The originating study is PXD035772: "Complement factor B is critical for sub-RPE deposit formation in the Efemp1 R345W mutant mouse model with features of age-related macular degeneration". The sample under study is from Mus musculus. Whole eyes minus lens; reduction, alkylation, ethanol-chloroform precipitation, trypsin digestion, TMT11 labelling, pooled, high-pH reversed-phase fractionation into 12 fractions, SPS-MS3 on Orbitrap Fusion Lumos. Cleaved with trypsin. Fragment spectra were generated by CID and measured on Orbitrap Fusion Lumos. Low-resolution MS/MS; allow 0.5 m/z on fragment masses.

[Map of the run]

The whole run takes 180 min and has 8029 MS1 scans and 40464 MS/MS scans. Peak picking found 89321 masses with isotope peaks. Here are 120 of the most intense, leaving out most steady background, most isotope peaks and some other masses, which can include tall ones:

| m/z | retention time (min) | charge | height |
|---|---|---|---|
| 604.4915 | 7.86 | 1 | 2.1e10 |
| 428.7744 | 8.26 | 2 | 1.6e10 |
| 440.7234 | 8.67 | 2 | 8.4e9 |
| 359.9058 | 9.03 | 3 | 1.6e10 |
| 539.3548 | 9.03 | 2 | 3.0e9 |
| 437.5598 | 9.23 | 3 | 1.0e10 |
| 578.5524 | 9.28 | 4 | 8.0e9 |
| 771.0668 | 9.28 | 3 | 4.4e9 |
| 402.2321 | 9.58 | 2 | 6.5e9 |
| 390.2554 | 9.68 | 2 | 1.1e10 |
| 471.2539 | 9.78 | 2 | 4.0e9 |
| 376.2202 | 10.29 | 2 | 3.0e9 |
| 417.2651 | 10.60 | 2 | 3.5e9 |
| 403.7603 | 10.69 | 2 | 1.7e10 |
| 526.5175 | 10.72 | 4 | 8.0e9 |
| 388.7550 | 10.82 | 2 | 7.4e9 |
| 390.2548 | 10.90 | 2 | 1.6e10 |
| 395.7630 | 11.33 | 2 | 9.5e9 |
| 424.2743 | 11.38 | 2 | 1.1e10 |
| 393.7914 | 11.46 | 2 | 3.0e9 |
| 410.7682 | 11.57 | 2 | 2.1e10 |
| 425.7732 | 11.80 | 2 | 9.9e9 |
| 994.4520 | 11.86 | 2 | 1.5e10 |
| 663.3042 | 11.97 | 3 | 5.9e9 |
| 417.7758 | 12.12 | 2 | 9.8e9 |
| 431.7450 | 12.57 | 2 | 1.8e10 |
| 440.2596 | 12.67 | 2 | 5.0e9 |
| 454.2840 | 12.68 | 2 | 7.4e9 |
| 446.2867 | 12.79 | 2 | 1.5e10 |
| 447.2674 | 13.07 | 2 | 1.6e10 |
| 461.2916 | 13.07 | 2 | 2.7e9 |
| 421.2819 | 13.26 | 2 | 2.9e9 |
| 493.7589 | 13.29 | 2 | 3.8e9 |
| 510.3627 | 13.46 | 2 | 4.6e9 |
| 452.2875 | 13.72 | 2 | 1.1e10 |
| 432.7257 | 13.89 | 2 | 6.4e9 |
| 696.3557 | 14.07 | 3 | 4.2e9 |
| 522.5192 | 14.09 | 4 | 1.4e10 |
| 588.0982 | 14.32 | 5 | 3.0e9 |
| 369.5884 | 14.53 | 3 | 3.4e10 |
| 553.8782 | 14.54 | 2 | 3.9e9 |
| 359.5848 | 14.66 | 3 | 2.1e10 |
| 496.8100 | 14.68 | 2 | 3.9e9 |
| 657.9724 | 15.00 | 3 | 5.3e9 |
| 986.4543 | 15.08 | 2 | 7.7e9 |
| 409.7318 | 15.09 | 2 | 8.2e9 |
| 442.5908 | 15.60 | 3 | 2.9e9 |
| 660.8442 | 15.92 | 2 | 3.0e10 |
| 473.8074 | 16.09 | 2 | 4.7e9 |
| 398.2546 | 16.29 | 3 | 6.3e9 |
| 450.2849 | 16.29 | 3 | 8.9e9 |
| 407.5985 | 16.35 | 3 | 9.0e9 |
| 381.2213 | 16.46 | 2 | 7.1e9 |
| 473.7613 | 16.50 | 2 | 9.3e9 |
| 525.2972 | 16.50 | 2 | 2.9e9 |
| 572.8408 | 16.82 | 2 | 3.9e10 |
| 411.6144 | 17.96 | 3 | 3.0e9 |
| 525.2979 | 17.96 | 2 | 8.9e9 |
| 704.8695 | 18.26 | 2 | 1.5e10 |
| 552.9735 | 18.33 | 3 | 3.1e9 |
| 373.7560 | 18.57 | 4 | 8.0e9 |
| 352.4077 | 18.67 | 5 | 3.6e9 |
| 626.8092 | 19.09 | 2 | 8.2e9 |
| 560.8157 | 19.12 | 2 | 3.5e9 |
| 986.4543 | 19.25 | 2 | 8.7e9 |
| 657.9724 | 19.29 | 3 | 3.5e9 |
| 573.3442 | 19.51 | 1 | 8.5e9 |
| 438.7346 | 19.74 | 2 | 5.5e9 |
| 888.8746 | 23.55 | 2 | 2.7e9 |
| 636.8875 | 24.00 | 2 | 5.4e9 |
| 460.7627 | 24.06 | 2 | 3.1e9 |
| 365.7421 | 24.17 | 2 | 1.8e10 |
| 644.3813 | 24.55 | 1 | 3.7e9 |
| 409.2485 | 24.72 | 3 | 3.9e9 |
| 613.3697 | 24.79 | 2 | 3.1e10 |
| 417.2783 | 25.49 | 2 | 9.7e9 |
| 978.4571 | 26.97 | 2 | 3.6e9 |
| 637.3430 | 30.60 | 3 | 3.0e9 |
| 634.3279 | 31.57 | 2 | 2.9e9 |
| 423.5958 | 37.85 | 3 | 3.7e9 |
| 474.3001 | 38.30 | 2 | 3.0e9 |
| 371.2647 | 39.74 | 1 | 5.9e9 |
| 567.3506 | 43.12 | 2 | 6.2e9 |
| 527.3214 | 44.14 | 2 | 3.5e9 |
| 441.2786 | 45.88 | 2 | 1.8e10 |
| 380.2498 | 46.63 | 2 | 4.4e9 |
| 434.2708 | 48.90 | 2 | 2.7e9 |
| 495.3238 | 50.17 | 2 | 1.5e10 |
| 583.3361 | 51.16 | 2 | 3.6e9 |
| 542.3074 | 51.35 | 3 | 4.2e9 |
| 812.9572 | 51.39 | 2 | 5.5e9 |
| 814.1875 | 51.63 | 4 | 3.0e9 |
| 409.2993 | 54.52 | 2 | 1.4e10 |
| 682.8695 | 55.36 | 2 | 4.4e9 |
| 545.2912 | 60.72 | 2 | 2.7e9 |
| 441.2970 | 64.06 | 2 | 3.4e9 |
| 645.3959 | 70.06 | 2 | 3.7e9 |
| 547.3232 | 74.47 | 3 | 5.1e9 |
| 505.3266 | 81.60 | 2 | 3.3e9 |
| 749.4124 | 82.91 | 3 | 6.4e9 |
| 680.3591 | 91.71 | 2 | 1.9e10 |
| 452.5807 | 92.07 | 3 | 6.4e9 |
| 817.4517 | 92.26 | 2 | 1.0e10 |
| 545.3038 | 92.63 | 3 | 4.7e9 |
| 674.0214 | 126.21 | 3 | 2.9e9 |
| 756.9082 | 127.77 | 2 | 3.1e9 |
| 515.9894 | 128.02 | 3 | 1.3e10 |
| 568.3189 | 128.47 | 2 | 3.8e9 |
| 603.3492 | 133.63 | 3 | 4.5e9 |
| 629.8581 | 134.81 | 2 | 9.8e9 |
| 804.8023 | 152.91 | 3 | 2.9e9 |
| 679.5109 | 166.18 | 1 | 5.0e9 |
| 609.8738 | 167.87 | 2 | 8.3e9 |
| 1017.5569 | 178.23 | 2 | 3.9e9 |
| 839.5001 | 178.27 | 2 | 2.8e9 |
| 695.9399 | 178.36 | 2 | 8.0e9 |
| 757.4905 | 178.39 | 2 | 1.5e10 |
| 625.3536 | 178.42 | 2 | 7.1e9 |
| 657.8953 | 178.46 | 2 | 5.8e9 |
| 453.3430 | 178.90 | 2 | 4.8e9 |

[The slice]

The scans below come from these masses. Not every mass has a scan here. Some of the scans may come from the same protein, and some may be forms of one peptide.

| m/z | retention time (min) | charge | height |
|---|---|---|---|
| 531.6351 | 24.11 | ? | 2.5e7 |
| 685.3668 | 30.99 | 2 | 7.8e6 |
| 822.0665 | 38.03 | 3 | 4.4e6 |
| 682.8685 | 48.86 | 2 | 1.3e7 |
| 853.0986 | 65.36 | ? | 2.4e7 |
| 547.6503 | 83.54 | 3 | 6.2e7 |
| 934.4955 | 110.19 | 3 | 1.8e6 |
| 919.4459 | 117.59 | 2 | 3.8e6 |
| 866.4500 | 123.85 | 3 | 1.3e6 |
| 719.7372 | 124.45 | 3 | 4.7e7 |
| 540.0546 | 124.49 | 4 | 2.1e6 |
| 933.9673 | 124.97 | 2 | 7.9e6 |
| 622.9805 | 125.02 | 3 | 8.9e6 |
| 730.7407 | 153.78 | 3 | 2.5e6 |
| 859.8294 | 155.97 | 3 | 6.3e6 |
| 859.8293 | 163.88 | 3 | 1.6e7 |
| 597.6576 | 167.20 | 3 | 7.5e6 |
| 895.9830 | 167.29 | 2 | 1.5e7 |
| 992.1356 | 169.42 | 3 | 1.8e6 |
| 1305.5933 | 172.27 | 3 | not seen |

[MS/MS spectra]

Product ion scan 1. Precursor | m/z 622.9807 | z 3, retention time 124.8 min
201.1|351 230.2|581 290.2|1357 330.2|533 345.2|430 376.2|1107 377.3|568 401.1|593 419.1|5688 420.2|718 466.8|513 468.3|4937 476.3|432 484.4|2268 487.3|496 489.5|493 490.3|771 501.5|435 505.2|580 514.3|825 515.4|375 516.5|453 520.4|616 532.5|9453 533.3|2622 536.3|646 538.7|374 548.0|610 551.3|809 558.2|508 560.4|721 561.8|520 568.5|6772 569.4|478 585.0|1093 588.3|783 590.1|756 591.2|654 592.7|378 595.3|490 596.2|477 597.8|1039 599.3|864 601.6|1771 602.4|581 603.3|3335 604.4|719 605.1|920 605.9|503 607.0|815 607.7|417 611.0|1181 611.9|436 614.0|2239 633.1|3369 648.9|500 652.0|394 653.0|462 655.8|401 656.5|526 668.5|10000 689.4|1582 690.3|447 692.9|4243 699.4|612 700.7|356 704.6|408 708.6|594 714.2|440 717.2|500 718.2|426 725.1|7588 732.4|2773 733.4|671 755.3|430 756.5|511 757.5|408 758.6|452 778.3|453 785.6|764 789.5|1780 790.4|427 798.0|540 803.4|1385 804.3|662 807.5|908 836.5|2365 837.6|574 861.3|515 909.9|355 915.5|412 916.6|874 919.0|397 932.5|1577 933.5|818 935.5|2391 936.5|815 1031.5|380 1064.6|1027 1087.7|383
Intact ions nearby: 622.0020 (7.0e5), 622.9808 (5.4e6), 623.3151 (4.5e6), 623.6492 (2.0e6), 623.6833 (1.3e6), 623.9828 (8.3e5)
Assignment: [TMT6plex]-TTQEFVEAEAIEDR (confidence 99%)
Protein: SAFB-like transcription modulator (Sltm, Q8CH25)
Ion assignments: 290.2: y2+; 419.1: y3+ or b5++; 466.8: y8++; 468.3: b6++; 514.3: y4-H2O+; 560.4: b3+; 568.5: b8++; 603.3: y5+; 604.4: y5+ isotope; 633.1: b9++; 668.5: b10++; 689.4: b4+; 690.3: b4+ isotope; 725.1: b11++; 732.4: y6+; 733.4: y6+ isotope; 789.5: b12++; 803.4: y7+; 804.3: y7+ isotope; 836.5: b5+; 837.6: b5+ isotope; 932.5: y8+; 933.5: y8+ isotope; 935.5: b6+; 936.5: b6+ isotope; 1031.5: y9+; 1064.6: b7+

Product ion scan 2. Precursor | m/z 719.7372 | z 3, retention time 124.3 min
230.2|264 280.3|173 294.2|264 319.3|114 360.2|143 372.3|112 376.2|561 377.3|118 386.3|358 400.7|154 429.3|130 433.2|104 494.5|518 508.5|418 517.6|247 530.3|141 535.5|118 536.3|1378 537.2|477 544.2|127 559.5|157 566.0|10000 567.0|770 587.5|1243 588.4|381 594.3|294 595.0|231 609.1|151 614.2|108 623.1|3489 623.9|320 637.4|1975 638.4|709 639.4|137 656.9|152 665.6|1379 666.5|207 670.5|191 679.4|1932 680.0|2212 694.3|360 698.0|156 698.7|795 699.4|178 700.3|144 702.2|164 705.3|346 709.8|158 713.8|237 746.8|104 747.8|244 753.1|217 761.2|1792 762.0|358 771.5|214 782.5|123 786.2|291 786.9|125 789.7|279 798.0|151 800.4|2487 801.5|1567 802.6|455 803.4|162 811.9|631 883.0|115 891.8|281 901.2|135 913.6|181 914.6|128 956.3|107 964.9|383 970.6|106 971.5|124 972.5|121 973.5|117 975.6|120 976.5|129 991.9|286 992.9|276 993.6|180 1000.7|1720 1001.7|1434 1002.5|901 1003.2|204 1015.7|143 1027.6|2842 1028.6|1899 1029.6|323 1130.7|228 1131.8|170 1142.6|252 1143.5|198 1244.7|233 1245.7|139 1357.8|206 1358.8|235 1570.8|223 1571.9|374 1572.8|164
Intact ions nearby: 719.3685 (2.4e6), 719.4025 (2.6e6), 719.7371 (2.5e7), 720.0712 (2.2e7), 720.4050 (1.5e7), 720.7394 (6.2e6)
Assignment: [TMT6plex]-K[TMT6plex]PSPFDGGIYTC[Carbamidomethyl]K[TMT6plex] (confidence 99%)
Protein: Myosin-binding protein H-like (Mybphl, Q5FW53)
Ion assignments: 294.2: b1++; 376.2: y1+; 377.3: y1+ isotope; 386.3: b3++; 508.5: b5++; 536.3: y2+; 537.2: y2+ isotope; 566.0: b6++; 587.5: b1+; 588.4: b1+ isotope; 594.3: b7++; 623.1: b8++; 637.4: y3+; 638.4: y3+ isotope; 679.4: b9++; 694.3: y10++; 713.8: p-H2O+++; 761.2: b10++; 771.5: b3+; 800.4: y4+; 801.5: y4+ isotope; 891.8: b12++; 1027.6: y7+; 1028.6: y7+ isotope; 1130.7: b6+; 1131.8: b6+ isotope; 1142.6: y8+; 1143.5: y8+ isotope; 1244.7: b8+; 1245.7: b8+ isotope; 1357.8: b9+; 1570.8: y12+

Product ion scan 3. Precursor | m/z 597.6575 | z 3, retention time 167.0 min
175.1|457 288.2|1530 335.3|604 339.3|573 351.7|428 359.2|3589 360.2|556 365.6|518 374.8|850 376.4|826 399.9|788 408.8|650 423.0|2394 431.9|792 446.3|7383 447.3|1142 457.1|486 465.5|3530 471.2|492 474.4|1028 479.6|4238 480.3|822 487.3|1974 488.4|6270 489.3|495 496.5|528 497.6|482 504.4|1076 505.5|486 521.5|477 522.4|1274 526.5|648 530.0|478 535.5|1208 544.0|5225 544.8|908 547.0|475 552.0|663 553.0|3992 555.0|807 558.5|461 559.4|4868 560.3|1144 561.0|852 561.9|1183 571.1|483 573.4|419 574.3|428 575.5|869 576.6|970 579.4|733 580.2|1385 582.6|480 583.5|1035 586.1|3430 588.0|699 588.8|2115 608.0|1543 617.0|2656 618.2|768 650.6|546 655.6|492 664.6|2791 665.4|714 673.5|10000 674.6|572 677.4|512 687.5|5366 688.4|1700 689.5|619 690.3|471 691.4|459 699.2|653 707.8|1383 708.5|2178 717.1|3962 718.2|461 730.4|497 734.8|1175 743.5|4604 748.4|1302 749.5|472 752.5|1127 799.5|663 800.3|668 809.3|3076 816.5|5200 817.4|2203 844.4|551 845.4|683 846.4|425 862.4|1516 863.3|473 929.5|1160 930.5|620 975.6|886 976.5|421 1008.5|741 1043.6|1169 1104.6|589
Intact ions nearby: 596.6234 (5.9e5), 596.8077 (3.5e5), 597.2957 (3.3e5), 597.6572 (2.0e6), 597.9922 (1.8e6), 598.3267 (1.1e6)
Assignment: [TMT6plex]-EQW[Trp->Kynurenin]ANLEQLSAIR (confidence 90%)
Protein: Spectrin beta chain, non-erythrocytic 1 (Sptbn1, Q62261)
Ion assignments: 175.1: y1+; 288.2: y2+; 359.2: y3+ or b1+; 408.8: y7++; 446.3: y4+; 447.3: y4+ isotope; 465.5: y8++; 479.6: b6-H2O++; 487.3: b2+; 488.4: b6++; 522.4: y9++; 544.0: b7-H2O++; 553.0: b7++; 559.4: y5+; 560.3: y5+ isotope; 608.0: b8-H2O++; 617.0: b8++; 673.5: b9++; 677.4: b3+; 687.5: y6+; 688.4: y6+ isotope; 717.1: y12++ or b10++; 730.4: b4-H2O+; 743.5: b11-H2O++; 748.4: b4+; 749.5: b4+ isotope; 752.5: b11++; 809.3: b12++; 816.5: y7+; 817.4: y7+ isotope; 844.4: b5-H2O+; 845.4: b5-NH3+; 846.4: b5-NH3+ isotope; 862.4: b5+; 863.3: b5+ isotope; 929.5: y8+; 930.5: y8+ isotope; 975.6: b6+; 976.5: b6+ isotope; 1043.6: y9+; 1104.6: b7+

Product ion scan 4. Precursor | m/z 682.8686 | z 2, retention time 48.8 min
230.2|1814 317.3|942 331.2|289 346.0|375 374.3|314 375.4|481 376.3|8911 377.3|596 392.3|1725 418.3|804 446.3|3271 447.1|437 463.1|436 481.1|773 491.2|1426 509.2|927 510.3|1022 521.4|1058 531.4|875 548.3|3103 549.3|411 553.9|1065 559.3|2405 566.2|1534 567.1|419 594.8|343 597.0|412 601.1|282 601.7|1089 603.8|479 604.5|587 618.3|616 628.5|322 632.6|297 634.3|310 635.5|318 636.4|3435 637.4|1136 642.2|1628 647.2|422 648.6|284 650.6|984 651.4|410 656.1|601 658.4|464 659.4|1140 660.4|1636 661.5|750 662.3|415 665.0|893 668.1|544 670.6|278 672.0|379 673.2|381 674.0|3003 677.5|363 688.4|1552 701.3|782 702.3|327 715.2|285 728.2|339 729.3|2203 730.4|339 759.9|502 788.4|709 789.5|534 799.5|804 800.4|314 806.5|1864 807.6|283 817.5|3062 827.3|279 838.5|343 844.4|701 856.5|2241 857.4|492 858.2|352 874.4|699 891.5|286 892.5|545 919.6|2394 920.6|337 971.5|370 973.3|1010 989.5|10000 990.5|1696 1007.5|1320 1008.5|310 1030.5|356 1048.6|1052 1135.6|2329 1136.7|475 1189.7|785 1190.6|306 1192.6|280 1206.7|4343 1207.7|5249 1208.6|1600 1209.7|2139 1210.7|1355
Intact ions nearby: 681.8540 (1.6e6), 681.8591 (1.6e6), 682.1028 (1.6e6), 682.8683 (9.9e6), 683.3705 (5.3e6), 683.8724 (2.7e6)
Assignment: [TMT6plex]-SELEEGDK[TMT6plex] (confidence 99%)
Protein: Heat shock 70 kDa protein 12A (Hspa12a, Q8K0U4)
Ion assignments: 317.3: b1+; 376.3: y1+; 377.3: y1+ isotope; 418.3: a2+; 446.3: b2+; 447.1: b2+ isotope; 491.2: y2+; 531.4: a3+ or y3-NH3+; 548.3: y3+; 549.3: y3+ isotope; 559.3: b3+; 659.4: y4-H2O+; 660.4: y4-NH3+ or a4+; 674.0: p-H2O++; 677.5: y4+; 688.4: b4+; 788.4: y5-H2O+; 799.5: b5-H2O+; 800.4: b5-H2O+ isotope; 806.5: y5+; 807.6: y5+ isotope; 817.5: b5+; 856.5: b6-H2O+; 857.4: b6-H2O+ isotope; 874.4: b6+; 919.6: y6+; 920.6: y6+ isotope; 971.5: b7-H2O+; 989.5: b7+; 990.5: b7+ isotope; 1030.5: y7-H2O+; 1048.6: y7+

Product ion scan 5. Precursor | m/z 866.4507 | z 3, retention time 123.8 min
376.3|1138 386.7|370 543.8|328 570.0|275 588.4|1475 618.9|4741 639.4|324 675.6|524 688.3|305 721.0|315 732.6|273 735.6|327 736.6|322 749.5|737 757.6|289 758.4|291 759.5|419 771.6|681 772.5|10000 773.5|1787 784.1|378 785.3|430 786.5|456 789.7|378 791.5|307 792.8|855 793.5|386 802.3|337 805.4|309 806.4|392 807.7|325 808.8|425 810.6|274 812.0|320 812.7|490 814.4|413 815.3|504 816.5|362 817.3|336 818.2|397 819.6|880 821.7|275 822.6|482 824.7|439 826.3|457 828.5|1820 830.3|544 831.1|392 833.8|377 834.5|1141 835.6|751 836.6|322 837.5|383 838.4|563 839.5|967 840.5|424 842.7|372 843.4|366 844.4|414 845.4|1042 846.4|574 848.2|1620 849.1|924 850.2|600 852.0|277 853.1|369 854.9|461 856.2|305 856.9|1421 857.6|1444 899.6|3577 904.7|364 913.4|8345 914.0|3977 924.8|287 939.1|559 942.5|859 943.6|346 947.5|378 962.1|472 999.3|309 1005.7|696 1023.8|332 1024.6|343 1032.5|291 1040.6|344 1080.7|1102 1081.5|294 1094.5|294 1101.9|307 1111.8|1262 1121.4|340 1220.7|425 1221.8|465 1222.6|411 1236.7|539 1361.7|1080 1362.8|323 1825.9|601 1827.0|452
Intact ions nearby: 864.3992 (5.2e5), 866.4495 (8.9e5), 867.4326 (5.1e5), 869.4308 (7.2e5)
Assignment: [TMT6plex]-RQSSTFGGADGGFSAGIPSPDK[TMT6plex] (confidence 99%)
Protein: UV radiation resistance-associated protein (Uvrag, Q8K245)
Ion assignments: 376.3: y1+; 588.4: y3+; 618.9: b10++; 688.3: b4+; 749.5: b13++; 772.5: y5+; 773.5: y5+ isotope; 792.8: b14++; 819.6: b15-H2O++; 828.5: b15++; 848.2: b16-H2O++ or b16-NH3++; 856.9: b16++; 913.4: b17++; 942.5: y7+; 943.6: y7+ isotope; 962.1: b18++; 1032.5: b8-H2O+; 1111.8: b21++; 1236.7: b10+; 1361.7: y12+; 1362.8: y12+ isotope; 1825.9: b17+; 1827.0: b17+ isotope

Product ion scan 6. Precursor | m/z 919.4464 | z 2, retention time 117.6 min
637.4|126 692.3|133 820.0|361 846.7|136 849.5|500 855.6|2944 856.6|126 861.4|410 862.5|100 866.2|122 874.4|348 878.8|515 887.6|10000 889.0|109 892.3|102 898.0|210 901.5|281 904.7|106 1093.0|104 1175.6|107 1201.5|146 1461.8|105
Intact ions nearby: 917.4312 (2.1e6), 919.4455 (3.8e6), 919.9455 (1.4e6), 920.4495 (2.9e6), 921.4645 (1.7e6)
Assignment: [TMT6plex]-M[Oxidation]AGSAFDFENM[Oxidation]K[TMT6plex] (confidence 90%)
Protein: Rab GDP dissociation inhibitor alpha (Gdi1, P50396)
Ion assignments: 637.4: y3+

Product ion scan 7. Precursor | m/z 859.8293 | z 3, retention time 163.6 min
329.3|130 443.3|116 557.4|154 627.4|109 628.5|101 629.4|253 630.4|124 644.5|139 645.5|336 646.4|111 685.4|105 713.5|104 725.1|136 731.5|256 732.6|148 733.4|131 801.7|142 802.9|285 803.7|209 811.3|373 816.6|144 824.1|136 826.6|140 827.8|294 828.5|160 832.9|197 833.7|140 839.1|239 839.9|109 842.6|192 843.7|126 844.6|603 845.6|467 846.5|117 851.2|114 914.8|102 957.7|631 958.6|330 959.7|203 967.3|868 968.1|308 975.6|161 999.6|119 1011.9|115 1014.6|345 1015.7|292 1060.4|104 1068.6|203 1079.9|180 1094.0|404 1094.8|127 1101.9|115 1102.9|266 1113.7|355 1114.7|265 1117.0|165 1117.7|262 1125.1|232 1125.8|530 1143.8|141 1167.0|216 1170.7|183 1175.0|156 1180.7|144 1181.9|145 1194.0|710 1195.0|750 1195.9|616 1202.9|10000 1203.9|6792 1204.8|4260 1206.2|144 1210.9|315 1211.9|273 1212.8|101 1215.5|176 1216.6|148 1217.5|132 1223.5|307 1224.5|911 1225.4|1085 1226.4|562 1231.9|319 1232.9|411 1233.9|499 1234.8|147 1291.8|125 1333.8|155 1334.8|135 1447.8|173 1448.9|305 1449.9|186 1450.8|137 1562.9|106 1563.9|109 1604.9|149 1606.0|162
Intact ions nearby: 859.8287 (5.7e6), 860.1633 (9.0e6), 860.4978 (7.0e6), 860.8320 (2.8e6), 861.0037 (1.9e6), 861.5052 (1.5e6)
Assignment: [TMT6plex]-VNNSSLIGVGYTQTLRP[Oxidation]GVK[TMT6plex] (confidence 40%) or other (confidence 60%)
Protein: Non-selective voltage-gated ion channel VDAC2 (Vdac2, Q60930), if the peptide is right
Ion assignments: 645.5: y4+; 646.4: y4+ isotope; 731.5: b5+; 732.6: b5+ isotope; 811.3: y13++; 844.6: b6+; 957.7: b7+; 958.6: b7+ isotope; 967.3: b16++; 1014.6: b8+; 1113.7: b9+; 1114.7: b9+ isotope; 1125.1: y19++

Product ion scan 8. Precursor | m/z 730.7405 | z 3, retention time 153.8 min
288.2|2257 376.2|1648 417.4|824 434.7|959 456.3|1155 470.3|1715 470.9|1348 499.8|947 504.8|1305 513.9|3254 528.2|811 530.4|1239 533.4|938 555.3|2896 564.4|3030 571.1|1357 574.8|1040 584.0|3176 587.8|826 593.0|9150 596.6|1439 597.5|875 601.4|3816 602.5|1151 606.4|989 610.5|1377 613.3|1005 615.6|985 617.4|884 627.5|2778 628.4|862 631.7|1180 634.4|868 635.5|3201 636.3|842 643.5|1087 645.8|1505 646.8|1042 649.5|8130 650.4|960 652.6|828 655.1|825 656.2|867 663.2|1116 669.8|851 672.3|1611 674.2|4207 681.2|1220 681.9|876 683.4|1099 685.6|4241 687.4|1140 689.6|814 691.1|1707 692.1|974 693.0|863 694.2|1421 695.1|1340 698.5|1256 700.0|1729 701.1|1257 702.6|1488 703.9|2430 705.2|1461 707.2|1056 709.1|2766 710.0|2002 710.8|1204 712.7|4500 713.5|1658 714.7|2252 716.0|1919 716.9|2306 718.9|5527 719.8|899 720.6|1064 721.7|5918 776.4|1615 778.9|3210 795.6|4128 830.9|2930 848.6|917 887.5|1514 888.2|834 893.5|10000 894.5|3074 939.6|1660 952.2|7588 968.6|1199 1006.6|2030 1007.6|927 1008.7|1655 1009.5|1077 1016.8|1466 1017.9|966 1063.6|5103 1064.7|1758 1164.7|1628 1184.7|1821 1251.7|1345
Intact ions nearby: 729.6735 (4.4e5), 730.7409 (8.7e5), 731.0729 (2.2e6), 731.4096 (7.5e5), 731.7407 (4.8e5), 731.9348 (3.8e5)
Assignment: [TMT6plex]-RAAVPSGASTGIYEALELR (confidence 99%)
Protein: Alpha-enolase (Eno1, P17182) (or a close relative)
Ion assignments: 288.2: y2+; 417.4: y3+; 470.3: b8++; 513.9: b9++; 530.4: y4+; 564.4: b10++; 584.0: b11-H2O++; 593.0: b11++; 601.4: y5+; 602.5: y5+ isotope; 627.5: b4+; 628.4: b4+ isotope; 649.5: b12++; 795.6: b14++; 830.9: b15++; 887.5: b16++; 893.5: y7+; 894.5: y7+ isotope; 939.6: b8+; 952.2: b17++; 1006.6: y8+; 1007.6: y8+ isotope; 1008.7: b18++; 1063.6: y9+; 1064.7: y9+ isotope; 1164.7: y10+; 1184.7: b11+; 1251.7: y11+

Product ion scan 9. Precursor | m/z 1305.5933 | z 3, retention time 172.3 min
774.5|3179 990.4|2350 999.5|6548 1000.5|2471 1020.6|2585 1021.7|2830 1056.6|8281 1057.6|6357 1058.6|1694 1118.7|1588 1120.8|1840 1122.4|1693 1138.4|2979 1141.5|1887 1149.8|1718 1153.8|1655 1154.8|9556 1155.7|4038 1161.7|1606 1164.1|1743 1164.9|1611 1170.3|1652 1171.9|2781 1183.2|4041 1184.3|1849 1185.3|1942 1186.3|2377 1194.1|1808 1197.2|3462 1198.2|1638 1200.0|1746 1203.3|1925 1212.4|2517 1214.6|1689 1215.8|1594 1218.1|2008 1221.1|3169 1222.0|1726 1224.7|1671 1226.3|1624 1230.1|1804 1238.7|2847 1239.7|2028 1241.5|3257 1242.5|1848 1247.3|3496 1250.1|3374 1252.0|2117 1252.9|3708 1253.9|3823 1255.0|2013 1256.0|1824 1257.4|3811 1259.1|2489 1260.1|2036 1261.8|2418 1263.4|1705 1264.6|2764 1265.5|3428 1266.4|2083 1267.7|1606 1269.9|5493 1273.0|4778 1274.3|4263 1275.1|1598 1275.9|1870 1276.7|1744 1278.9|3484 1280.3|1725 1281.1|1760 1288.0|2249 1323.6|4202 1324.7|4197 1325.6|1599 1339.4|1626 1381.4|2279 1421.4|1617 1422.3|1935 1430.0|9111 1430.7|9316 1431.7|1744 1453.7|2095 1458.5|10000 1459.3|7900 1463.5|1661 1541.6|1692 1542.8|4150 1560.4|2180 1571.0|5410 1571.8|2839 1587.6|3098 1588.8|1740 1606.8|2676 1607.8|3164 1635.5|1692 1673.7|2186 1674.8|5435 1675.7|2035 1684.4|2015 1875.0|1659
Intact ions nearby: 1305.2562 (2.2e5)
Assignment: [TMT6plex]-HTSSSGAAEGASC[Carbamidomethyl]SERPAGSLAC[Carbamidomethyl]PSPN[Deamidated]C[Carbamidomethyl]SPLPETPR picked at isotope +2 (confidence 45%) or [TMT6plex]-HTSSSGAAEGASC[Carbamidomethyl]SERPAGSLAC[Carbamidomethyl]PSPNC[Carbamidomethyl]SPLPETPR picked at isotope +3 (confidence 5%) or other (confidence 50%)
A deamidated peptide is hard to tell from a heavier isotope of the unmodified one.
Protein: G protein-regulated inducer of neurite outgrowth 1 (Gprin1, Q3UNH4), if the peptide is right
Ion assignments for the first candidate: 1056.6: y9+; 1183.2: y35+++; 1241.5: y23++; 1247.3: b35+++; 1323.6: b25++

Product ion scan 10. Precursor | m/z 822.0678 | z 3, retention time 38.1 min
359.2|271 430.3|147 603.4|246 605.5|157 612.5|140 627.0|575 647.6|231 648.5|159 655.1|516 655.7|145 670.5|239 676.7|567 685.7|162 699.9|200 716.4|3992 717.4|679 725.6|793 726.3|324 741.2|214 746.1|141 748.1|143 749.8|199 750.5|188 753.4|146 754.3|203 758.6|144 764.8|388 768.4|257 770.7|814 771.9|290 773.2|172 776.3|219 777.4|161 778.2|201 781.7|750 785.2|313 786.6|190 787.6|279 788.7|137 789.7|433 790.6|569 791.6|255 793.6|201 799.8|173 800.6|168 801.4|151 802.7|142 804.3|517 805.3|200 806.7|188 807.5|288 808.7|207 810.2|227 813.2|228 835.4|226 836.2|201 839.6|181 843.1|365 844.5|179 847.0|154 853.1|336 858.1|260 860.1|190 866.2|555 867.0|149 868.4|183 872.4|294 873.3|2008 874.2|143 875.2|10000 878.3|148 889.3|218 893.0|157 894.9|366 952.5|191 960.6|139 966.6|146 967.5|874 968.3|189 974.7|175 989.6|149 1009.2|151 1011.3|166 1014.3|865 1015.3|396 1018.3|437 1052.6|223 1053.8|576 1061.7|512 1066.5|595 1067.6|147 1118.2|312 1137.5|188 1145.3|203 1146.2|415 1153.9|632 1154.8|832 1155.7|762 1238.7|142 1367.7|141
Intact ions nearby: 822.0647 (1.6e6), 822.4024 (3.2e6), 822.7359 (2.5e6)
Assignment: [TMT6plex]-EAGGGDAGPRETAPTSTYSSPAR (confidence 99%)
Protein: Heat shock 70 kDa protein 12A (Hspa12a, Q8K0U4)
Ion assignments: 359.2: b1+; 716.4: b6+; 717.4: b6+ isotope; 787.6: b7+; 788.7: b7+ isotope; 875.2: y17++; 1053.8: y22++; 1061.7: b20++; 1066.5: y10+; 1067.6: y10+ isotope

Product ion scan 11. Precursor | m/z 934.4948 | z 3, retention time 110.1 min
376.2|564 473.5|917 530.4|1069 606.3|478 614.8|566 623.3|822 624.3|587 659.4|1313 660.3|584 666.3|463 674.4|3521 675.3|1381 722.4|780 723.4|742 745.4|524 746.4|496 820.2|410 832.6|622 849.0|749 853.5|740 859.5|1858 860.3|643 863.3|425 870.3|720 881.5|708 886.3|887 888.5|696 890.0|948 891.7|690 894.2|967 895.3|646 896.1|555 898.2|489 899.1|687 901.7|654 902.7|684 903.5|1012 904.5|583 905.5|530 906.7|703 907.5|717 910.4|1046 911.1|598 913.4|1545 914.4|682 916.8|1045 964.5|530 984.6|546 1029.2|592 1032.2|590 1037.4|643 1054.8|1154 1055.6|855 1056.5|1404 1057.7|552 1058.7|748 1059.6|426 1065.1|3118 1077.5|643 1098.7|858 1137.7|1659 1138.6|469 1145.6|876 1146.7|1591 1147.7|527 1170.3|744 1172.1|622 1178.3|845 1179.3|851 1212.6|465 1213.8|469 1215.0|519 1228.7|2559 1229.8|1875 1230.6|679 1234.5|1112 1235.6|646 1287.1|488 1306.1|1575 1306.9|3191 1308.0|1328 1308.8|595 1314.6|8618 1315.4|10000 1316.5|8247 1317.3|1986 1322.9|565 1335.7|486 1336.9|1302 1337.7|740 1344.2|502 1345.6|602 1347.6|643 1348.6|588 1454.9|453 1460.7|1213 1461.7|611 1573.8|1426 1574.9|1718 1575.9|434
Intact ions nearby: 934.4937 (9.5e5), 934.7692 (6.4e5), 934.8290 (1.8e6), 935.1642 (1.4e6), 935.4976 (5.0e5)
Assignment: [TMT6plex]-NTNDANSC[Carbamidomethyl]QIIIP[Oxidation]QNQVNRK[TMT6plex] (confidence 40%) or other (confidence 60%)
Protein: Rab GDP dissociation inhibitor alpha (Gdi1, P50396) (or a close relative), if the peptide is right
Ion assignments: 376.2: y1+; 674.4: b4+ or b10++; 859.5: b6+; 860.3: b6+ isotope; 1098.7: y7-NH3+; 1179.3: y18++; 1213.8: b19++; 1228.7: y8+; 1234.5: b9+; 1235.6: b9+ isotope; 1347.6: b10+; 1348.6: b10+ isotope; 1454.9: y10+; 1460.7: b11+; 1461.7: b11+ isotope; 1573.8: b12+; 1574.9: b12+ isotope

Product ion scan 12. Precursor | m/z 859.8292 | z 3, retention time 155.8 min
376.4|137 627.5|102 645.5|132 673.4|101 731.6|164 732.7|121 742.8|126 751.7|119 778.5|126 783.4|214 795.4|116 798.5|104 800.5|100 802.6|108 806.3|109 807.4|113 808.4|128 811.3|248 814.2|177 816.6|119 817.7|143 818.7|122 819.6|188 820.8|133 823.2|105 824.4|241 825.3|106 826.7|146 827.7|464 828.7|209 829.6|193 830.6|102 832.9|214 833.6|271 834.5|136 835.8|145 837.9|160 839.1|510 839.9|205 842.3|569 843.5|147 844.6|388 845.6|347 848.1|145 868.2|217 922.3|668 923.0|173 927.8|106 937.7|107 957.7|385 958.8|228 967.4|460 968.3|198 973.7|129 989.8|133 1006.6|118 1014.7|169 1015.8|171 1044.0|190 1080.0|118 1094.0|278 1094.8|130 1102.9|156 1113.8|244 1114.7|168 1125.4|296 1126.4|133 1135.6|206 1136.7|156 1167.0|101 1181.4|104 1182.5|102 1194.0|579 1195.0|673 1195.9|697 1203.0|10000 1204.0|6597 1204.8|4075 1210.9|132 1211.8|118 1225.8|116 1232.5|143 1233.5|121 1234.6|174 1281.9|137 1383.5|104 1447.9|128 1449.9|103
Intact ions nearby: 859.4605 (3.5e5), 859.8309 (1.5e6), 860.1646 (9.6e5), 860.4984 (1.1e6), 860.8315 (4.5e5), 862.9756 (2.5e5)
Assignment: [TMT6plex]-VNNSSLIGVGYTQTLRP[Oxidation]GVK[TMT6plex] (confidence 35%) or other (confidence 65%)
Protein: Non-selective voltage-gated ion channel VDAC2 (Vdac2, Q60930), if the peptide is right
Ion assignments: 811.3: y13++; 844.6: b6+; 957.7: b7+; 958.8: b7+ isotope; 1113.8: b9+; 1114.7: b9+ isotope; 1125.4: y19++

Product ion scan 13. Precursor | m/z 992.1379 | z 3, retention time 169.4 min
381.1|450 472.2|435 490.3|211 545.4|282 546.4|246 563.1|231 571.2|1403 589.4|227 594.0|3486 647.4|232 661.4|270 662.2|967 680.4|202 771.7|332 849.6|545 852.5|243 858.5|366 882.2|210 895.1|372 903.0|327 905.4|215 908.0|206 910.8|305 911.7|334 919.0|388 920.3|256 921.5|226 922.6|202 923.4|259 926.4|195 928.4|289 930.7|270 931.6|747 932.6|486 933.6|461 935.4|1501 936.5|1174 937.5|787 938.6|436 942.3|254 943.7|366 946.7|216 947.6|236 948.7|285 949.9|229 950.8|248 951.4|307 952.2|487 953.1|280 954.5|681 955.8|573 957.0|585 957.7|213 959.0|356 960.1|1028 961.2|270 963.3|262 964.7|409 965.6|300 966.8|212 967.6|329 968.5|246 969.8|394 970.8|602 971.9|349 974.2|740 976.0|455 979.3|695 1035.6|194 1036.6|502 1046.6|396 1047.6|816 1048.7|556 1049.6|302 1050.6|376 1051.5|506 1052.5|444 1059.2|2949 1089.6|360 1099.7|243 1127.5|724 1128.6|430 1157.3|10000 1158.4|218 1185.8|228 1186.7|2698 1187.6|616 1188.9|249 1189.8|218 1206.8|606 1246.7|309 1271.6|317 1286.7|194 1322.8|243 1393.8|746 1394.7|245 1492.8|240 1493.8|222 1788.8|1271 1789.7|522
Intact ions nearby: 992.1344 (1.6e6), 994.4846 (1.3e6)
Assignment: [Acetyl]-AEC[Carbamidomethyl]C[Carbamidomethyl]VPVC[Carbamidomethyl]PRPM[Oxidation]C[Carbamidomethyl]IPPPYADLGK[TMT6plex] (confidence 99%)
Protein: Non-selective voltage-gated ion channel VDAC2 (Vdac2, Q60930)
Ion assignments: 563.1: b4+; 594.0: y9++; 661.4: y4+; 662.2: b5+; 895.1: b14++; 930.7: y14++; 1059.2: y16++; 1089.6: y8+; 1157.3: y18++; 1186.7: y9+; 1187.6: y9+ isotope; 1788.8: b14+; 1789.7: b14+ isotope

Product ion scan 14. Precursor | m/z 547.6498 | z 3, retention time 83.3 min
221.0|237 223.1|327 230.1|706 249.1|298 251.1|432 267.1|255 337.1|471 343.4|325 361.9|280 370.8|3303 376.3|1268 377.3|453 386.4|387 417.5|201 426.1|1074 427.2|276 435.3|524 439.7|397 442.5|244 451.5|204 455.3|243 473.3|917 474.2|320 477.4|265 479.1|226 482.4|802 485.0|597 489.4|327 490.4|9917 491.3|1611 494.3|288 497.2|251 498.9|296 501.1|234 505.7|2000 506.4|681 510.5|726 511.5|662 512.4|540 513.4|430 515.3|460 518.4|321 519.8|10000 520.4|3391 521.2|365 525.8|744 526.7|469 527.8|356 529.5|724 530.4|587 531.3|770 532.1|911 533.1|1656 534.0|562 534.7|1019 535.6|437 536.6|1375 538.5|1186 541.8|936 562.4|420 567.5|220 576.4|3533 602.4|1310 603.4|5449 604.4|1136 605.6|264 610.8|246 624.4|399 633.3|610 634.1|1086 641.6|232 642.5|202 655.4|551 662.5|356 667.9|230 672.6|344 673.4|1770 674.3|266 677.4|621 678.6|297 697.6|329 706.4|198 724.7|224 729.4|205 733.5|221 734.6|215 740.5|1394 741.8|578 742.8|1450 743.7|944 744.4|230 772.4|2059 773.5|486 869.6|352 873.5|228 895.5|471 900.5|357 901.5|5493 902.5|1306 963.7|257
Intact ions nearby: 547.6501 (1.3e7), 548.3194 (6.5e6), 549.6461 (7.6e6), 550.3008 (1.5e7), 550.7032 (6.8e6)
Assignment: [TMT6plex]-GVSQ[Deamidated]AVEHINK[TMT6plex] (confidence 95%)
Protein: Alpha-enolase (Eno1, P17182)
Ion assignments: 370.8: y4++; 376.3: y1+; 377.3: y1+ isotope; 386.4: b2+; 435.3: y5++; 455.3: b3-H2O+; 473.3: b3+; 474.2: b3+ isotope; 490.4: y2+; 491.3: y2+ isotope; 519.8: b8++; 520.4: y7++; 541.8: p-H2O+++; 576.4: b9++; 602.4: b4+; 603.4: y3+; 604.4: y3+ isotope; 673.4: b5+; 674.3: b5+ isotope; 740.5: y4+; 772.4: b6+; 773.5: b6+ isotope; 869.6: y5+; 901.5: b7+; 902.5: b7+ isotope

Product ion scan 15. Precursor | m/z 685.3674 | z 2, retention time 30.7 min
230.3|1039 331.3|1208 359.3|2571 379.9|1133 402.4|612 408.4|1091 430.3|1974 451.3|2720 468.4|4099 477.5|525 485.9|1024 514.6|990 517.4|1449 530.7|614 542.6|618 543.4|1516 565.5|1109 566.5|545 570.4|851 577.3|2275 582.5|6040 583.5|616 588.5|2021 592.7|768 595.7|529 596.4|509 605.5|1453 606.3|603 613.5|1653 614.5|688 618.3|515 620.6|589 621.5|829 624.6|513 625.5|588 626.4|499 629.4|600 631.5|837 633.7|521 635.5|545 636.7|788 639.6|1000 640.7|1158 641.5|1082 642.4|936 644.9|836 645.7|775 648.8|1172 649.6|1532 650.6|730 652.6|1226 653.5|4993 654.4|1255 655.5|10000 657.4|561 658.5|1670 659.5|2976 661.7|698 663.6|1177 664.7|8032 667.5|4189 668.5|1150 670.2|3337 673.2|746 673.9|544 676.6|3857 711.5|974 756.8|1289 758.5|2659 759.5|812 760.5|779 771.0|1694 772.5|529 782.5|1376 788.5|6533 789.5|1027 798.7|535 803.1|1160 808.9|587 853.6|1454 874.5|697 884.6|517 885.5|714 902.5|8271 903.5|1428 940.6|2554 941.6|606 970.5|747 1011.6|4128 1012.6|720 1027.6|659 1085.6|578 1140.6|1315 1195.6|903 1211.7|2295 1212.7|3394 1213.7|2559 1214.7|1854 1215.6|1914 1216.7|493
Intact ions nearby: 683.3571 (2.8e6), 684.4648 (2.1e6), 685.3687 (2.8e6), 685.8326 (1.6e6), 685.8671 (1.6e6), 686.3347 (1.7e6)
Assignment: [TMT6plex]-EASAAENPPVR (confidence 99%)
Protein: Laminin subunit alpha-1 (Lama1, P19137)
Ion assignments: 331.3: a1+; 359.3: b1+; 402.4: a2+; 430.3: b2+; 451.3: y4-NH3+; 468.4: y4+; 517.4: b3+; 570.4: b4-H2O+; 582.5: y5+; 583.5: y5+ isotope; 588.5: b4+; 631.5: a5+; 659.5: b5+; 676.6: p-H2O++; 711.5: y6+; 782.5: y7+; 788.5: b6+; 789.5: b6+ isotope; 853.6: y8+; 874.5: a7+; 884.6: b7-H2O+; 885.5: b7-NH3+; 902.5: b7+; 903.5: b7+ isotope; 940.6: y9+; 941.6: y9+ isotope; 1011.6: y10+; 1012.6: y10+ isotope; 1195.6: b10+

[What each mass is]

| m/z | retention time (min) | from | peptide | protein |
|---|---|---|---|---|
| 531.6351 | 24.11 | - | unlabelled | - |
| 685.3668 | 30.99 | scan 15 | [TMT6plex]-EASAAENPPVR | Lama1 |
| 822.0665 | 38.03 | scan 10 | [TMT6plex]-EAGGGDAGPRETAPTSTYSSPAR | Hspa12a |
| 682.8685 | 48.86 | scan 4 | [TMT6plex]-SELEEGDK[TMT6plex] | Hspa12a |
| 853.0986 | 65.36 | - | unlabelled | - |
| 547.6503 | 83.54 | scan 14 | [TMT6plex]-GVSQ[Deamidated]AVEHINK[TMT6plex] | Eno1 |
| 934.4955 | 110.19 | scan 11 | [TMT6plex]-NTNDANSC[Carbamidomethyl]QIIIP[Oxidation]QNQVNRK[TMT6plex] (only a guess) | Gdi1 (or a close relative), if the peptide is right |
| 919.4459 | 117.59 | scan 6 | [TMT6plex]-M[Oxidation]AGSAFDFENM[Oxidation]K[TMT6plex] | Gdi1 |
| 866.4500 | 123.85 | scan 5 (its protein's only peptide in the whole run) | [TMT6plex]-RQSSTFGGADGGFSAGIPSPDK[TMT6plex] | Uvrag (rests on one peptide) |
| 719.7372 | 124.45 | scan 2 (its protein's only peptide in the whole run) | [TMT6plex]-K[TMT6plex]PSPFDGGIYTC[Carbamidomethyl]K[TMT6plex] | Mybphl (rests on one peptide) |
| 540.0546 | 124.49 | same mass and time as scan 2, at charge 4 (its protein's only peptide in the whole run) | [TMT6plex]-K[TMT6plex]PSPFDGGIYTC[Carbamidomethyl]K[TMT6plex] | Mybphl (rests on one peptide) |
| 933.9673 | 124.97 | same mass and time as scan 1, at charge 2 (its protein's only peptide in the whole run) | [TMT6plex]-TTQEFVEAEAIEDR | Sltm (rests on one peptide) |
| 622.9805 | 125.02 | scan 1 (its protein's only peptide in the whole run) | [TMT6plex]-TTQEFVEAEAIEDR | Sltm (rests on one peptide) |
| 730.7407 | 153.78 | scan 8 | [TMT6plex]-RAAVPSGASTGIYEALELR | Eno1 (or a close relative) |
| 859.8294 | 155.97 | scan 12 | [TMT6plex]-VNNSSLIGVGYTQTLRP[Oxidation]GVK[TMT6plex] (only a guess) | Vdac2, if the peptide is right |
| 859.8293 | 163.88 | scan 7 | [TMT6plex]-VNNSSLIGVGYTQTLRP[Oxidation]GVK[TMT6plex] (only a guess) | Vdac2, if the peptide is right |
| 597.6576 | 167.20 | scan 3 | [TMT6plex]-EQW[Trp->Kynurenin]ANLEQLSAIR | Sptbn1 |
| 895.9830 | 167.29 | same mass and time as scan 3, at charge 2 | [TMT6plex]-EQW[Trp->Kynurenin]ANLEQLSAIR | Sptbn1 |
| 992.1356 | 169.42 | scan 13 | [Acetyl]-AEC[Carbamidomethyl]C[Carbamidomethyl]VPVC[Carbamidomethyl]PRPM[Oxidation]C[Carbamidomethyl]IPPPYADLGK[TMT6plex] | Vdac2 |
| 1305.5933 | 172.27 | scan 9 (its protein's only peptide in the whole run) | [TMT6plex]-HTSSSGAAEGASC[Carbamidomethyl]SERPAGSLAC[Carbamidomethyl]PSPN[Deamidated]C[Carbamidomethyl]SPLPETPR picked at isotope +2 (only a guess) | Gprin1, if the peptide is right (rests on one peptide) |

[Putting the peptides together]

- Scans 4 and 10: 2 peptides of Heat shock 70 kDa protein 12A (Hspa12a, Q8K0U4). These scans cover residues 5-27 and 303-310 of its 675 residues.
- Scans 8 and 14: 2 peptides of Alpha-enolase (Eno1, P17182). These scans cover residues 32-50 and 61-71 of its 434 residues. 1 of the peptides could also come from a close relative.